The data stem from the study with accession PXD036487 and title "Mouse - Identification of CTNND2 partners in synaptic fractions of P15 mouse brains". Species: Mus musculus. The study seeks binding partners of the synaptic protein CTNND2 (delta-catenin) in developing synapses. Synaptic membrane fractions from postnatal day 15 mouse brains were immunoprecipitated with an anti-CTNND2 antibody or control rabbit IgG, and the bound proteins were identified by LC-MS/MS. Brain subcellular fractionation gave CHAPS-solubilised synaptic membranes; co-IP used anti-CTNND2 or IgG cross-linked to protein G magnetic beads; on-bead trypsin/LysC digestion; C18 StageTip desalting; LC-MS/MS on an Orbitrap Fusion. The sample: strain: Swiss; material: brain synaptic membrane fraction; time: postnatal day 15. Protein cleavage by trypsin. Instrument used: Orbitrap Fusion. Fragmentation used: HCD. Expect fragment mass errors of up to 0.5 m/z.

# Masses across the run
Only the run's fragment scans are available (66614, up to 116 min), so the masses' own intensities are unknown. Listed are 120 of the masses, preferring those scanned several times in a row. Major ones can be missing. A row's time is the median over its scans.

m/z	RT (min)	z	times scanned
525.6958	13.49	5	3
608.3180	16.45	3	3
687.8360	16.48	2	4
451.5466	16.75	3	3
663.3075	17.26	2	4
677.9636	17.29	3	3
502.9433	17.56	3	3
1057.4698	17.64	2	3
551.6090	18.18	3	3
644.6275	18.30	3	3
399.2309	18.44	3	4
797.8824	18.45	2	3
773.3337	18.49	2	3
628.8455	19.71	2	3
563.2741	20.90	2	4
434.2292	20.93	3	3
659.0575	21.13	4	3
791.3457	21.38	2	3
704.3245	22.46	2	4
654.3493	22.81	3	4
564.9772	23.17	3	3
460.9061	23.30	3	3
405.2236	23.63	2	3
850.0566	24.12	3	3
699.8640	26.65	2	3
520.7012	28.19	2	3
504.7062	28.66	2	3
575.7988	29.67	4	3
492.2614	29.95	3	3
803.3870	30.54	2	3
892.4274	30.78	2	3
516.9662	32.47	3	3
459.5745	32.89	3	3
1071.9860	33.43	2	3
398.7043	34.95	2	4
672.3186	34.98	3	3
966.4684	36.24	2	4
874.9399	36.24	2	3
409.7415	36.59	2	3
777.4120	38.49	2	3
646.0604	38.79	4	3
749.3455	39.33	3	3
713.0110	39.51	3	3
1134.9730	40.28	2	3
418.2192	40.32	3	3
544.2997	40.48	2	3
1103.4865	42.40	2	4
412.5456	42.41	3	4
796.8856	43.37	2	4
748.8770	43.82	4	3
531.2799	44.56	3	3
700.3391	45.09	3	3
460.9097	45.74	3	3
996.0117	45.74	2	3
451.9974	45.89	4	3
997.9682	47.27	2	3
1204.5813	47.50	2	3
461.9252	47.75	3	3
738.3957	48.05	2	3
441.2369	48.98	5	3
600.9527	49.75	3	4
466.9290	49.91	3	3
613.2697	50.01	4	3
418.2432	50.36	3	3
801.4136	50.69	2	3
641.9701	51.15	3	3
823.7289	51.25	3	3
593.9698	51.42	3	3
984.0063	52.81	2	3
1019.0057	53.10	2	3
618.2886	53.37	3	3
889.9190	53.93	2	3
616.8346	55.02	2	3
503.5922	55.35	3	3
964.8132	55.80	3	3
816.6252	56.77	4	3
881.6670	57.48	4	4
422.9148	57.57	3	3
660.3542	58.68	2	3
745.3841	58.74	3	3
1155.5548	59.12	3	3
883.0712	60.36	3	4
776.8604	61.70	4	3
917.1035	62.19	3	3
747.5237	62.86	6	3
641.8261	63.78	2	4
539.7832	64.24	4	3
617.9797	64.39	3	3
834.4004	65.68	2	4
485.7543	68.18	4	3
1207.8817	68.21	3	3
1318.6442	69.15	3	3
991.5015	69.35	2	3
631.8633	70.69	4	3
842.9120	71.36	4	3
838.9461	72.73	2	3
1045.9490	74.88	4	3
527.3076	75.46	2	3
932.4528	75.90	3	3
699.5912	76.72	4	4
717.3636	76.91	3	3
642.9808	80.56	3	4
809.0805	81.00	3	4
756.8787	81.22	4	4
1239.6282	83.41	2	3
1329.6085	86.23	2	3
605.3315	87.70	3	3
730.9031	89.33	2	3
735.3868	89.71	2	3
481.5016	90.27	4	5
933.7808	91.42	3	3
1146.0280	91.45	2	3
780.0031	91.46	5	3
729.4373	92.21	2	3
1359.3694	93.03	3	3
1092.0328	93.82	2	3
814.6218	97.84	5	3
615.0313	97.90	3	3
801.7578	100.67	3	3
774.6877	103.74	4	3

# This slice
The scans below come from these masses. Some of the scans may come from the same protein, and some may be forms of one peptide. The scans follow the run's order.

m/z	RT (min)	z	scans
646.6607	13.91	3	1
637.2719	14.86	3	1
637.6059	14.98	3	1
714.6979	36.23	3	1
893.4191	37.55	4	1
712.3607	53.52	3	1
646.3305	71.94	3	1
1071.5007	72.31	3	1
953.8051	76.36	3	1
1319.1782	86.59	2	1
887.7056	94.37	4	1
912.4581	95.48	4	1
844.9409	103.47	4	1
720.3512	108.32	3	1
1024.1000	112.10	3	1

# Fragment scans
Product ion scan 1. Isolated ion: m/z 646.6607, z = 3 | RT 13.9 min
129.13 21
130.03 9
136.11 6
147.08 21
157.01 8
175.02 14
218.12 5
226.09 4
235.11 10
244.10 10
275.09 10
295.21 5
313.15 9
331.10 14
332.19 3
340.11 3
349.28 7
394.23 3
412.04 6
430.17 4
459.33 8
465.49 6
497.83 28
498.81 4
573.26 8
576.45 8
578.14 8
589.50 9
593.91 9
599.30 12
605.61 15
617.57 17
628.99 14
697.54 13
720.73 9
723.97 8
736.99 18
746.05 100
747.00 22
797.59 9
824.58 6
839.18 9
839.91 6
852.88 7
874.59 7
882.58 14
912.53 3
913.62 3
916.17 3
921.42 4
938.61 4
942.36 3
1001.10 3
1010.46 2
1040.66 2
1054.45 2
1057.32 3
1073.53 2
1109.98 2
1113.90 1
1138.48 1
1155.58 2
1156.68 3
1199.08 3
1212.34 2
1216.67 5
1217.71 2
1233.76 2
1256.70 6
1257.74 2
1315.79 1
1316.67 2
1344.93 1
Call: SSSSVPHTTPRPVSQDGAK, almost certain
Peaks accounted for:
y1-H2O: 129.13
y1: 147.08
b2-H2O: 157.01
b2: 175.02
y2: 218.12
b3-H2O: 244.10
y3: 275.09
b4-H2O: 331.10
b4: 349.28
b5-H2O: 430.17
y14+++: 497.83
y11++: 578.14
b12++ or y18+++: 617.57
y12++: 628.99
y13++: 697.54
y14-H2O++: 736.99
y14++: 746.05
y16++: 839.18
y17++: 882.58
y10: 1054.45
y11: 1155.58
b12-H2O: 1216.67
b12-H2O M+1: 1217.71
y12: 1256.70
y12 M+1: 1257.74
b13-NH3: 1316.67

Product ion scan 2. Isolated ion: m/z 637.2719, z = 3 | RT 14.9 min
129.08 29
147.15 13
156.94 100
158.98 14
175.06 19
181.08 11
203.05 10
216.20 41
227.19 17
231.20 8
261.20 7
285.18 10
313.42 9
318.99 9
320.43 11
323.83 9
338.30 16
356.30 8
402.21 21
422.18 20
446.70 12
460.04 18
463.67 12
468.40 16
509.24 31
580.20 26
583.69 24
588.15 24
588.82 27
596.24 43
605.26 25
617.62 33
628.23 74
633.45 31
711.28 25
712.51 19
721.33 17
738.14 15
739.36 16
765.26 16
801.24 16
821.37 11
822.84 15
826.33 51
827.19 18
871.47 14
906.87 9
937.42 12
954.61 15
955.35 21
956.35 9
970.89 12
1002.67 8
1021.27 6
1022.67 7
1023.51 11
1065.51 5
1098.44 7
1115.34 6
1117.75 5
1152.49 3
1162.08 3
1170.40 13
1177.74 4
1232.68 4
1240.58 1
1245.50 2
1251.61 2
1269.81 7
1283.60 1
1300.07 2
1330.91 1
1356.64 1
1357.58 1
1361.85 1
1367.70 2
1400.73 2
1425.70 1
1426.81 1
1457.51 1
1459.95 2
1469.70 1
Call: SQSLHSVGGTEDDSSCGSR picked at isotope +1, almost certain
Peaks accounted for:
y1: 175.06
b2: 216.20
b3-H2O: 285.18
y7++: 356.30
y4: 422.18
y5: 509.24
y6: 596.24
y7: 711.28
b7-H2O: 721.33
b7: 739.36
y8: 826.33
y8 M+1: 827.19
b10-NH3 or y9-H2O: 937.42
b10: 954.61
y9: 955.35
y9 M+1: 956.35
b11-H2O: 1065.51
y12-H2O: 1152.49
y12: 1170.40
y14: 1356.64
y14 M+1: 1357.58

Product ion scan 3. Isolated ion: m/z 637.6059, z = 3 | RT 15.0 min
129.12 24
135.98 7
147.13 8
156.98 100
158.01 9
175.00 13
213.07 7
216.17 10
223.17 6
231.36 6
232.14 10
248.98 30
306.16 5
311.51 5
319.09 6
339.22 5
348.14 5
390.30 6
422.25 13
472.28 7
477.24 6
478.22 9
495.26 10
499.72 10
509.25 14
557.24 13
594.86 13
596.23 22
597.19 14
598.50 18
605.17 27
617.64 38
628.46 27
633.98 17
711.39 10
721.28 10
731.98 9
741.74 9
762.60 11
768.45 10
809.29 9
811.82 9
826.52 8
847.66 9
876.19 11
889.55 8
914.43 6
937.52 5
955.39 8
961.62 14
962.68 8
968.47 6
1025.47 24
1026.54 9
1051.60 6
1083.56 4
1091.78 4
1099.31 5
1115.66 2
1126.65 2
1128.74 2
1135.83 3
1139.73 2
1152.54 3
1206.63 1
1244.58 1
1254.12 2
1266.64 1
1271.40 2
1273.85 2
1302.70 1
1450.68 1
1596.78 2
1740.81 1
Call: SQSLHSVGGTEDDSSCGSR picked at isotope +2, almost certain
Peaks accounted for:
b2: 216.17
y3: 319.09
y4: 422.25
y9++: 478.22
y5: 509.25
y11++: 557.24
y6: 596.23
y7 or a7: 711.39
a8: 768.45
y8-NH3: 809.29
y8: 826.52
y17++: 847.66
y9: 955.39
b11: 1083.56
y12-H2O: 1152.54

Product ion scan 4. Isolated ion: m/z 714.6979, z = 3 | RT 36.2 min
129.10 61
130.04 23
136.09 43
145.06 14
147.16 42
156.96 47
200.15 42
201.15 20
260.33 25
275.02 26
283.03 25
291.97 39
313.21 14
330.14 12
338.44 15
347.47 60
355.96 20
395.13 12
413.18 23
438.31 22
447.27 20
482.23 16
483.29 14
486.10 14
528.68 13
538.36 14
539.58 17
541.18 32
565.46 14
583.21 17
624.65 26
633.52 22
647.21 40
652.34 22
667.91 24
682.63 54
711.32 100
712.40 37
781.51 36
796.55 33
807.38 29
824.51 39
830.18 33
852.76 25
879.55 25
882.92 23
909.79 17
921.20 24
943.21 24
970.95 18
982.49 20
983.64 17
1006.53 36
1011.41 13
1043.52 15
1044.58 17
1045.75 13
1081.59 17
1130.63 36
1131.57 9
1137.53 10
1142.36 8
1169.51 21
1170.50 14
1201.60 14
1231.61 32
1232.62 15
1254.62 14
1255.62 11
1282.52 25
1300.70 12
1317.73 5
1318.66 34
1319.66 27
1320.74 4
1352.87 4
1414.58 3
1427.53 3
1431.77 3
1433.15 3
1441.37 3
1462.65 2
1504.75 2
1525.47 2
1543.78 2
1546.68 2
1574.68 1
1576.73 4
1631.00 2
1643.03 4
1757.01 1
Call: RNPNTQLSTSFDETYIKK, almost certain
Peaks accounted for:
a1 or y1-H2O: 129.10
immonium Y: 136.09
y1: 147.16
b4: 482.23
b5: 583.21
y16+++: 624.65
y5: 652.34
b6: 711.32
b6 M+1: 712.40
y6: 781.51
b14++: 796.55
b7-NH3: 807.38
b7: 824.51
y8: 1043.52
b10-H2O: 1081.59
y9: 1130.63
y9 M+1: 1131.57
y10: 1231.61
y10 M+1: 1232.62
y11-H2O: 1300.70
y11: 1318.66
y11 M+1: 1319.66
y12: 1431.77

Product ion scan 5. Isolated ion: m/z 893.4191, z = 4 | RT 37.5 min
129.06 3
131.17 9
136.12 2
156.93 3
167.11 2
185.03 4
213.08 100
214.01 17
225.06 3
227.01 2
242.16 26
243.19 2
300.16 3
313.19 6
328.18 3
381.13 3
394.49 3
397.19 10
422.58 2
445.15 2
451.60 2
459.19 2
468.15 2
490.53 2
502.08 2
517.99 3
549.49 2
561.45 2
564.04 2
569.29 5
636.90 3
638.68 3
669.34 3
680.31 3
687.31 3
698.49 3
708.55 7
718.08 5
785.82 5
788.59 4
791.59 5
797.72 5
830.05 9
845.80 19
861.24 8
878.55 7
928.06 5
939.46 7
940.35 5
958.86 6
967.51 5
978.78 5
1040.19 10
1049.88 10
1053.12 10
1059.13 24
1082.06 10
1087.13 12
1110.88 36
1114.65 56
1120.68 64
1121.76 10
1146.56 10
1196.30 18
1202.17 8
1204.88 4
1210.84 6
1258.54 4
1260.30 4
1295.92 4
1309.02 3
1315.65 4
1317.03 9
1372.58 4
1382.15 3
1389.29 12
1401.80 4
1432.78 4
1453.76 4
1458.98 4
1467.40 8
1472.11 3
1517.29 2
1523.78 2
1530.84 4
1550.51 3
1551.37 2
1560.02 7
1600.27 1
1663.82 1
Call: LQASSEGHEPQEDDDLAQRGQVKQEPETAPSPP, almost certain
Peaks accounted for:
y2: 213.08
b2-NH3: 225.06
b2: 242.16
y3: 300.16
b3: 313.19
y4: 397.19
y5: 468.15
y6: 569.29
y7-H2O: 680.31
y7: 698.49
y23+++: 845.80
b9: 939.46
b9 M+1: 940.35
b29+++: 1059.13
y20++: 1082.06
y30+++: 1087.13
y31+++: 1110.88
b31+++: 1120.68
b21++ or b11-H2O: 1146.56
b22++: 1196.30
b23++: 1260.30
y24++: 1317.03

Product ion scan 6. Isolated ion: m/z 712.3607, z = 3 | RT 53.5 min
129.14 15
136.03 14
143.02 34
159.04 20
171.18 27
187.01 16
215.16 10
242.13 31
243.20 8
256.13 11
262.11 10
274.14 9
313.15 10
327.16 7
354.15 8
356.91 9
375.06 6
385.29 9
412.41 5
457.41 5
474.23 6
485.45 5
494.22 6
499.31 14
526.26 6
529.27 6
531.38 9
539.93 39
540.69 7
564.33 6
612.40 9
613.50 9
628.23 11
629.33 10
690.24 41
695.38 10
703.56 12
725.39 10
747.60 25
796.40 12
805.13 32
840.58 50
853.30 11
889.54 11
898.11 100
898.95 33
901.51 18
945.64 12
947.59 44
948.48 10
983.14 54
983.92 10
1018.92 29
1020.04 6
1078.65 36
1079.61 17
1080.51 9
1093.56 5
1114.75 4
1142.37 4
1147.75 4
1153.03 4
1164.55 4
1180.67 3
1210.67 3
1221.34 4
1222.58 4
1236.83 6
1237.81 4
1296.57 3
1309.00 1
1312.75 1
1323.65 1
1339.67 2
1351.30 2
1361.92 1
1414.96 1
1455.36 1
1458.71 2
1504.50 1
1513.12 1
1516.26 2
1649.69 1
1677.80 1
Call: VAAVDADDGENARLTYSIVR, almost certain
Peaks accounted for:
immonium Y: 136.03
a2: 143.02
b2: 171.18
b3: 242.13
y2-H2O: 256.13
y2: 274.14
a4: 313.15
y4-NH3: 457.41
y4: 474.23
a6: 499.31
b11++: 529.27
y9++: 539.93
y12++: 690.24
y13++: 747.60
y14++: 805.13
y15++: 840.58
y16++: 898.11
y17++: 947.59
y18++: 983.14
y19++: 1018.92
y9: 1078.65
y9 M+1: 1079.61

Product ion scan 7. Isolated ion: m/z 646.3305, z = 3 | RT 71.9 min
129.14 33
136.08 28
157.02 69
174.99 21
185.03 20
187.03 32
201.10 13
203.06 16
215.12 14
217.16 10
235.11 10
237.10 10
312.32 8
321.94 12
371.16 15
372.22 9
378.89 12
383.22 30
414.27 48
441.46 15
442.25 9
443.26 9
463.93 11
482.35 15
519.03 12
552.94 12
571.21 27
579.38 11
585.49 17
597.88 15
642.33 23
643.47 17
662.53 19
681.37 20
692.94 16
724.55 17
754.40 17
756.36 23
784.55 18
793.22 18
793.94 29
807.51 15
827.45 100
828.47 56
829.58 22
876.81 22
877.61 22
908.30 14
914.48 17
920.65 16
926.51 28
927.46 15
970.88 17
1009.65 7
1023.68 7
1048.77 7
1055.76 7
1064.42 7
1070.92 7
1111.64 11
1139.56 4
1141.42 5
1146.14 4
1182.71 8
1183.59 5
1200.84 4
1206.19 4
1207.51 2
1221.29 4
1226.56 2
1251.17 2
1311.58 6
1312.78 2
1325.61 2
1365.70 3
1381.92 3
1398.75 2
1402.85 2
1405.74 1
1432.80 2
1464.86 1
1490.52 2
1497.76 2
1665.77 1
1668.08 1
Call: ALPSADAEANAVCEIVHVK, almost certain
Peaks accounted for:
y1-H2O: 129.14
a2: 157.02
b2: 185.03
y3: 383.22
y8++: 463.93
y4: 482.35
y16+++: 552.94
y6: 724.55
y7: 827.45
y17++: 876.81
y8: 926.51
y8 M+1: 927.46
y10: 1111.64
y11: 1182.71
y11 M+1: 1183.59
y12: 1311.58
b14-NH3: 1325.61
y13-NH3: 1365.70
y14: 1497.76

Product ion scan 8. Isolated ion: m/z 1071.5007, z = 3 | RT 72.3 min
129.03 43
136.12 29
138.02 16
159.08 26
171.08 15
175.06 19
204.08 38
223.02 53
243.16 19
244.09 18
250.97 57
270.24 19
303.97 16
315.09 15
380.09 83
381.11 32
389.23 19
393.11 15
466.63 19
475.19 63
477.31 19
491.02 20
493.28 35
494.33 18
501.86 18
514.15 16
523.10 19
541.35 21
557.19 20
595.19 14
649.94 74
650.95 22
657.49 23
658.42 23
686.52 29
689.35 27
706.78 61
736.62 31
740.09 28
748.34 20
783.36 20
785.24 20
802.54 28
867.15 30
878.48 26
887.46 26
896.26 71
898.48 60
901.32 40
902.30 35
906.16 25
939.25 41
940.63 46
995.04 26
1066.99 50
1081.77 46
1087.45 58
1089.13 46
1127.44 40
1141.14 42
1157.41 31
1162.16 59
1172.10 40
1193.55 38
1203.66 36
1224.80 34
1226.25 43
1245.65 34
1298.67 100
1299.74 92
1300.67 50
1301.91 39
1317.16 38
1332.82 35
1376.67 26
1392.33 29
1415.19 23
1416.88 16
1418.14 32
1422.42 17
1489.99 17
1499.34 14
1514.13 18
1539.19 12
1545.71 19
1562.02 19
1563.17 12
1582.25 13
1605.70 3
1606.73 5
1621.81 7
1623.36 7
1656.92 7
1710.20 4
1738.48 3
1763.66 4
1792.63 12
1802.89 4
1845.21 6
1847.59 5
Call: unidentified

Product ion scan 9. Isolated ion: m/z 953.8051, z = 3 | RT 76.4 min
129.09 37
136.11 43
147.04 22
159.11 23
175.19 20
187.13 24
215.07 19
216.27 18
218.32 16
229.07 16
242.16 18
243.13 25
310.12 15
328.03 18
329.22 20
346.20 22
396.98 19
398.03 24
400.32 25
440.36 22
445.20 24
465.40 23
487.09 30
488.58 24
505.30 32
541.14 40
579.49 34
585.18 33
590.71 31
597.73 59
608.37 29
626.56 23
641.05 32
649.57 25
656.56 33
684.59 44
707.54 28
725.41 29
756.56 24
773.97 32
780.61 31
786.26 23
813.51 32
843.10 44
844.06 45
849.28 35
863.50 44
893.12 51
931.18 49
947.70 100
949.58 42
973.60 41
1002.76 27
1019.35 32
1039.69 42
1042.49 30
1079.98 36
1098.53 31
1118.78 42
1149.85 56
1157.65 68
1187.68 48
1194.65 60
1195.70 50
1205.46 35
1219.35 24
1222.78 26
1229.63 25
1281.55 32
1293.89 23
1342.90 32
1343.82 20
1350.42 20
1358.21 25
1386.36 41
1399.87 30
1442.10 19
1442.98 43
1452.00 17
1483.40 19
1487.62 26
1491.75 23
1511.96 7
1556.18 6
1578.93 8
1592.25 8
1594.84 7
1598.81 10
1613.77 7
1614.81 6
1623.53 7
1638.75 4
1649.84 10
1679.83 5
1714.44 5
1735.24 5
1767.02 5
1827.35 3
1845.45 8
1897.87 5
Call: TGRLEVSGELDYEESPVYQVYVQAK, almost certain
Peaks accounted for:
y1-H2O: 129.09
immonium Y: 136.11
y1: 147.04
b2: 159.11
b4++: 215.07
y2: 218.32
y3: 346.20
y4: 445.20
b9++: 465.40
b11++: 579.49
y5: 608.37
b6: 656.56
y6: 707.54
b13++ or b7-H2O: 725.41
prec-H2O+++: 947.70
b10: 1042.49
b11: 1157.65
y10: 1194.65
y10 M+1: 1195.70
y11: 1281.55
b14: 1578.93

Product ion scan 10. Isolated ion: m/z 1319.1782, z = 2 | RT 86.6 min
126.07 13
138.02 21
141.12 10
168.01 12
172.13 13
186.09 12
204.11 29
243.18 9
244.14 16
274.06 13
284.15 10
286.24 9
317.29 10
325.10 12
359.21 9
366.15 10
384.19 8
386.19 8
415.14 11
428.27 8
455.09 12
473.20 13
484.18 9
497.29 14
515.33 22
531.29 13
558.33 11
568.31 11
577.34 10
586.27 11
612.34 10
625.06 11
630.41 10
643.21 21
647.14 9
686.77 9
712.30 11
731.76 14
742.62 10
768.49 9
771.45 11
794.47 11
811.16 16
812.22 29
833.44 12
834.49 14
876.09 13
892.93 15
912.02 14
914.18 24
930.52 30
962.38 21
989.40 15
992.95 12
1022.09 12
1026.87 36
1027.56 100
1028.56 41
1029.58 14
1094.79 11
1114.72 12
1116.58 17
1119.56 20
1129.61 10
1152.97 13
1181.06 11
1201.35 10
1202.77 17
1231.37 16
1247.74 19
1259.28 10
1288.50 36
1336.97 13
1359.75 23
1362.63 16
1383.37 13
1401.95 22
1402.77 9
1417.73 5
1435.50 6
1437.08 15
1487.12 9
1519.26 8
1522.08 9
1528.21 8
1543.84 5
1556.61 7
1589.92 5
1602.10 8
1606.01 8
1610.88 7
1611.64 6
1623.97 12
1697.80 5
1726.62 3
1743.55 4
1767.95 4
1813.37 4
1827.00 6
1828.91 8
Call: DQTGALGPAPGASILSSSPPPPSTLYR, almost certain
Peaks accounted for:
b2: 244.14
a3: 317.29
b4-H2O: 384.19
b5-H2O: 455.09
b5: 473.20
a6: 558.33
b6-H2O: 568.31
b6: 586.27
b7: 643.21
a8: 712.30
b9-NH3: 794.47
b9: 811.16
y7: 833.44
y18++: 914.18
y8: 930.52
y21++: 1026.87
y9: 1027.56
y9 M+1: 1028.56
y10: 1114.72
y12: 1288.50
y13: 1401.95
y13 M+1: 1402.77
y15: 1602.10
b18: 1610.88
y18: 1827.00

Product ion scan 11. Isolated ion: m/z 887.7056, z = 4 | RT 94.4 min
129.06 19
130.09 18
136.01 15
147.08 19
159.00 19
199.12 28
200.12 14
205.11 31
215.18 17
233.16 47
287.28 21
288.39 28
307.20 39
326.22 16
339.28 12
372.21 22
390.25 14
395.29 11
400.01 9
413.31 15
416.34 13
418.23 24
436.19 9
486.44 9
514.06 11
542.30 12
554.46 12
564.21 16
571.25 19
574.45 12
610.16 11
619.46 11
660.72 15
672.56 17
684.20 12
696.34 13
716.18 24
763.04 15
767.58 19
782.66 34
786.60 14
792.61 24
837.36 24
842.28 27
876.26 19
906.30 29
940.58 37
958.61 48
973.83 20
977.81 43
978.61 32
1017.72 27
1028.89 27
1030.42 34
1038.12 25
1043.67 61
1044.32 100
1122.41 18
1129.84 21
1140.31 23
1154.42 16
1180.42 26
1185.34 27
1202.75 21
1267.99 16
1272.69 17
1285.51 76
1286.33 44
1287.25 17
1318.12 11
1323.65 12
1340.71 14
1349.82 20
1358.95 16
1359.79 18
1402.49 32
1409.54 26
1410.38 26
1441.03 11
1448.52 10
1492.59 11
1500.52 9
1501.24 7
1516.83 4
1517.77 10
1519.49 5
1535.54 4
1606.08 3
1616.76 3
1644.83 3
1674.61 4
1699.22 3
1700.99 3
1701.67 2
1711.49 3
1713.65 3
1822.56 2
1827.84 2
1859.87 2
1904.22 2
Call: MTGQPTITFPISHTMLDEDGTSLNSSILAALRK picked at isotope +2, more likely than not
Peaks accounted for:
y1-H2O: 129.06
y1: 147.08
a2: 205.11
b2-H2O: 215.18
b2: 233.16
a4: 390.25
y3: 416.34
b4: 418.23
y14++: 716.18
y7-NH3: 767.58
y25+++: 906.30
y9: 958.61
y27+++: 977.81
y19++: 1017.72
y29+++: 1043.67
y22++: 1180.42
y12: 1272.69
y24++: 1285.51
y25-H2O++: 1349.82
y25++: 1358.95
y26++: 1409.54

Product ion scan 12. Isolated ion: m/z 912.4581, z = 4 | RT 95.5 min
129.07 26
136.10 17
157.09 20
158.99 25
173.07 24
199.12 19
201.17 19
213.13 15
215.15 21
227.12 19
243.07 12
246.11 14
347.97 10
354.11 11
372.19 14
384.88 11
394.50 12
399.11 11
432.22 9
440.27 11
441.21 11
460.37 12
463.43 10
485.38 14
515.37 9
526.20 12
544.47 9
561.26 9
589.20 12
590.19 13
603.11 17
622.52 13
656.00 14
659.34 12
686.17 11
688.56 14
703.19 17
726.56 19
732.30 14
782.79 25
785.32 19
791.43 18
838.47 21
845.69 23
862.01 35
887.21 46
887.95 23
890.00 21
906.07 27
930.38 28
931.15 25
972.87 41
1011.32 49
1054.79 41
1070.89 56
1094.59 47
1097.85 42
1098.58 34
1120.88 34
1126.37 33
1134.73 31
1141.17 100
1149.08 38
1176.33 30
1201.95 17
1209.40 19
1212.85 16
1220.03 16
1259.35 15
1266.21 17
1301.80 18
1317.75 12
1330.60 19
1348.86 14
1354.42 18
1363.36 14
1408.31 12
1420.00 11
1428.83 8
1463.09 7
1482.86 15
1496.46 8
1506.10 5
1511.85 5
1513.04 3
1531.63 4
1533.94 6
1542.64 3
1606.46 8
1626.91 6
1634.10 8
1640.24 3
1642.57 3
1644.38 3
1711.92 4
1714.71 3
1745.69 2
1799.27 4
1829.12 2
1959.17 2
Call: unknown

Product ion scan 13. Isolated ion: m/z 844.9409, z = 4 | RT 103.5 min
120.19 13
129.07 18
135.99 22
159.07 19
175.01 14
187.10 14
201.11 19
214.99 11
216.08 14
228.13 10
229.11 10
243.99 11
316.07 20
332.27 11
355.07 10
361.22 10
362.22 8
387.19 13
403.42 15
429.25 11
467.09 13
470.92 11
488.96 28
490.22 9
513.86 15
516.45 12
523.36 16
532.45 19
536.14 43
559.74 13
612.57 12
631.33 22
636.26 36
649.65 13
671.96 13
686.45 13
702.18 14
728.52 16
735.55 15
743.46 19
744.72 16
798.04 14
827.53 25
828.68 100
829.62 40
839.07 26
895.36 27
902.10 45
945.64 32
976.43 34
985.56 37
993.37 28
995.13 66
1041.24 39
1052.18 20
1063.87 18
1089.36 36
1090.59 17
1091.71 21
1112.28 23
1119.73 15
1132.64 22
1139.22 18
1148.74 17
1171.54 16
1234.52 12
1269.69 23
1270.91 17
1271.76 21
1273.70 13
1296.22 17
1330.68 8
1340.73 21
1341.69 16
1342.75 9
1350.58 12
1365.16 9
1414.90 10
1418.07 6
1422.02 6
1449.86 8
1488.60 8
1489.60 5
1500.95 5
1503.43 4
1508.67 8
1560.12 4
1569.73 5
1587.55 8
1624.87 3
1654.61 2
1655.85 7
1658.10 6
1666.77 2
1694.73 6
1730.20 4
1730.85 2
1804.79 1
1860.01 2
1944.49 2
Call: ASTSKEVDASLLSVVSFPAFAVEDSHLVELTK, almost certain
Peaks accounted for:
immonium F: 120.19
y1-H2O: 129.07
b2: 159.07
y3: 361.22
b10++: 488.96
y4: 490.22
y6: 702.18
y15++: 828.68
y16++: 902.10
y17++ or b19++: 945.64
b10: 976.43
y18++: 995.13
y9: 1041.24
b11: 1089.36
y11 or b25++: 1269.69
y12: 1340.73
y12 M+1: 1341.69
b29++: 1508.67
y15: 1655.85

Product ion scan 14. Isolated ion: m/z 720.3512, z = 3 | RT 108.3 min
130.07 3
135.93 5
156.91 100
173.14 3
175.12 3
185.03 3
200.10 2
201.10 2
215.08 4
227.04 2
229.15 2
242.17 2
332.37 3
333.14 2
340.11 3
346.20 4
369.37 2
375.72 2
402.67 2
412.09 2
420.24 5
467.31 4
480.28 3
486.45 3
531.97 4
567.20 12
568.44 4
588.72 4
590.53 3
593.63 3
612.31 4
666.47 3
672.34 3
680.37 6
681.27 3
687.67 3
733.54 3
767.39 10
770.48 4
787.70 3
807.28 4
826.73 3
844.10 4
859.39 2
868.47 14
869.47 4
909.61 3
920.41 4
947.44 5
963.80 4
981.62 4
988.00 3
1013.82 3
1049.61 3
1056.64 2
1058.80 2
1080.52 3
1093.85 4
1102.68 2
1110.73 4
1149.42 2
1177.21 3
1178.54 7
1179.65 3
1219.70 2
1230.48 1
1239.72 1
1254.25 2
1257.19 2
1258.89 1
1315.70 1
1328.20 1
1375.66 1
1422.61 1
Call: SRTPTS[Phospho]PLEELTSLFTSGR, more likely than not; else SRTPT[Phospho]SPLEELTSLFTSGR, less likely; else SRT[Phospho]PTSPLEELTSLFTSGR, less likely
Fragments explained for the leading candidate:
b3++: 173.14
y1: 175.12
y2-NH3: 215.08
y4: 420.24
y5: 567.20
b6-H3PO4: 612.31
y6: 680.37
y7: 767.39
b7: 807.28
y8: 868.47
y8 M+1: 869.47
y17-H3PO4++: 909.61
b8: 920.41
y9: 981.62
b9: 1049.61
b10-H3PO4: 1080.52
y10: 1110.73
b10: 1178.54
b10 M+1: 1179.65
y11: 1239.72

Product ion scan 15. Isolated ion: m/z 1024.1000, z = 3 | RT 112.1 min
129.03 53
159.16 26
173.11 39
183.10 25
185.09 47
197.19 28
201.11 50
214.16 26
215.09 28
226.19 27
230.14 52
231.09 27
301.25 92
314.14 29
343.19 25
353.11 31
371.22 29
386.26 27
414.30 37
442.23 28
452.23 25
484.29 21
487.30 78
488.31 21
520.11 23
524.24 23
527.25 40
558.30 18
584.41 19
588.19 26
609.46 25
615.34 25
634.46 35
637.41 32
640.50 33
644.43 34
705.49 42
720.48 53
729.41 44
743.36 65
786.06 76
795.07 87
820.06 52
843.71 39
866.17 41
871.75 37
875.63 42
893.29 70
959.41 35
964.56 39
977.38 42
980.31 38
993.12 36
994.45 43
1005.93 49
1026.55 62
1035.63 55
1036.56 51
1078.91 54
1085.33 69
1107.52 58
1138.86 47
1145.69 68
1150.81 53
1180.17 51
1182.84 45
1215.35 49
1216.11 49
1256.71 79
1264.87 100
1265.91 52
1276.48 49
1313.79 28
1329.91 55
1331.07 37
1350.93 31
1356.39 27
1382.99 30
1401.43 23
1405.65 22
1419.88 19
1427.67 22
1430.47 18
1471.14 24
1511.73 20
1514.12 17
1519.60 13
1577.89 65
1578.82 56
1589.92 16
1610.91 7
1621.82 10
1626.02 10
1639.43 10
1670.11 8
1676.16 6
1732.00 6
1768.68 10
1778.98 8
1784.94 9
Call: GGGGGGGSTYGSGGRSSGSRGSGSGSGGGGYSSGGGSR picked at isotope +1, less likely
Peaks accounted for:
b6: 343.19
y9++: 414.30
b8: 487.30
b8 M+1: 488.31
y6: 520.11
b9: 588.19
y15++: 615.34
y21++: 866.17
b24++: 964.56
b25++: 993.12
y13: 1085.33
b30++: 1150.81
y18: 1430.47

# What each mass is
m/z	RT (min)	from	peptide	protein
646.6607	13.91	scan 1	SSSSVPHTTPRPVSQDGAK	Nyap2
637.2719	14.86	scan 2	SQSLHSVGGTEDDSSCGSR picked at isotope +1	Nyap2
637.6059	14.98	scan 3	SQSLHSVGGTEDDSSCGSR picked at isotope +2	Nyap2
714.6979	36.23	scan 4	RNPNTQLSTSFDETYIKK	Nyap2
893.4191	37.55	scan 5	LQASSEGHEPQEDDDLAQRGQVKQEPETAPSPP	Mrps23
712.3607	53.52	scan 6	VAAVDADDGENARLTYSIVR	Pcdh10
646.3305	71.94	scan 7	ALPSADAEANAVCEIVHVK	Tiam1
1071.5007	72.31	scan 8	not assigned	-
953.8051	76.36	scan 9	TGRLEVSGELDYEESPVYQVYVQAK	Pcdh10
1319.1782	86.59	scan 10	DQTGALGPAPGASILSSSPPPPSTLYR	Nyap2
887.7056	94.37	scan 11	MTGQPTITFPISHTMLDEDGTSLNSSILAALRK picked at isotope +2 (uncertain)	Phka1, if the peptide is right
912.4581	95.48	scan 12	not assigned	-
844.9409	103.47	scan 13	ASTSKEVDASLLSVVSFPAFAVEDSHLVELTK	Phka1
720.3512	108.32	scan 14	SRTPTS[Phospho]PLEELTSLFTSGR (site uncertain)	Nyap2
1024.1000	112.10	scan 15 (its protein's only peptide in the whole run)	GGGGGGGSTYGSGGRSSGSRGSGSGSGGGGYSSGGGSR picked at isotope +1 (only a guess)	Krt2 (or a close relative), a contaminant, if the peptide is right (rests on one peptide)

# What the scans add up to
- Scans 1, 2, 3, 4, 10 and 14: 5 peptides of Neuronal tyrosine-phosphorylated phosphoinositide-3-kinase adapter 2 (Nyap2, Q8BM65). These scans cover residues 118-136, 229-246, 425-451, 497-515 and 533-551 of its 682 residues.
- Scans 6 and 9: 2 peptides of MKIAA1400 protein (Pcdh10, Q80TE2). These scans cover residues 365-389 and 661-680 of its 1098 residues.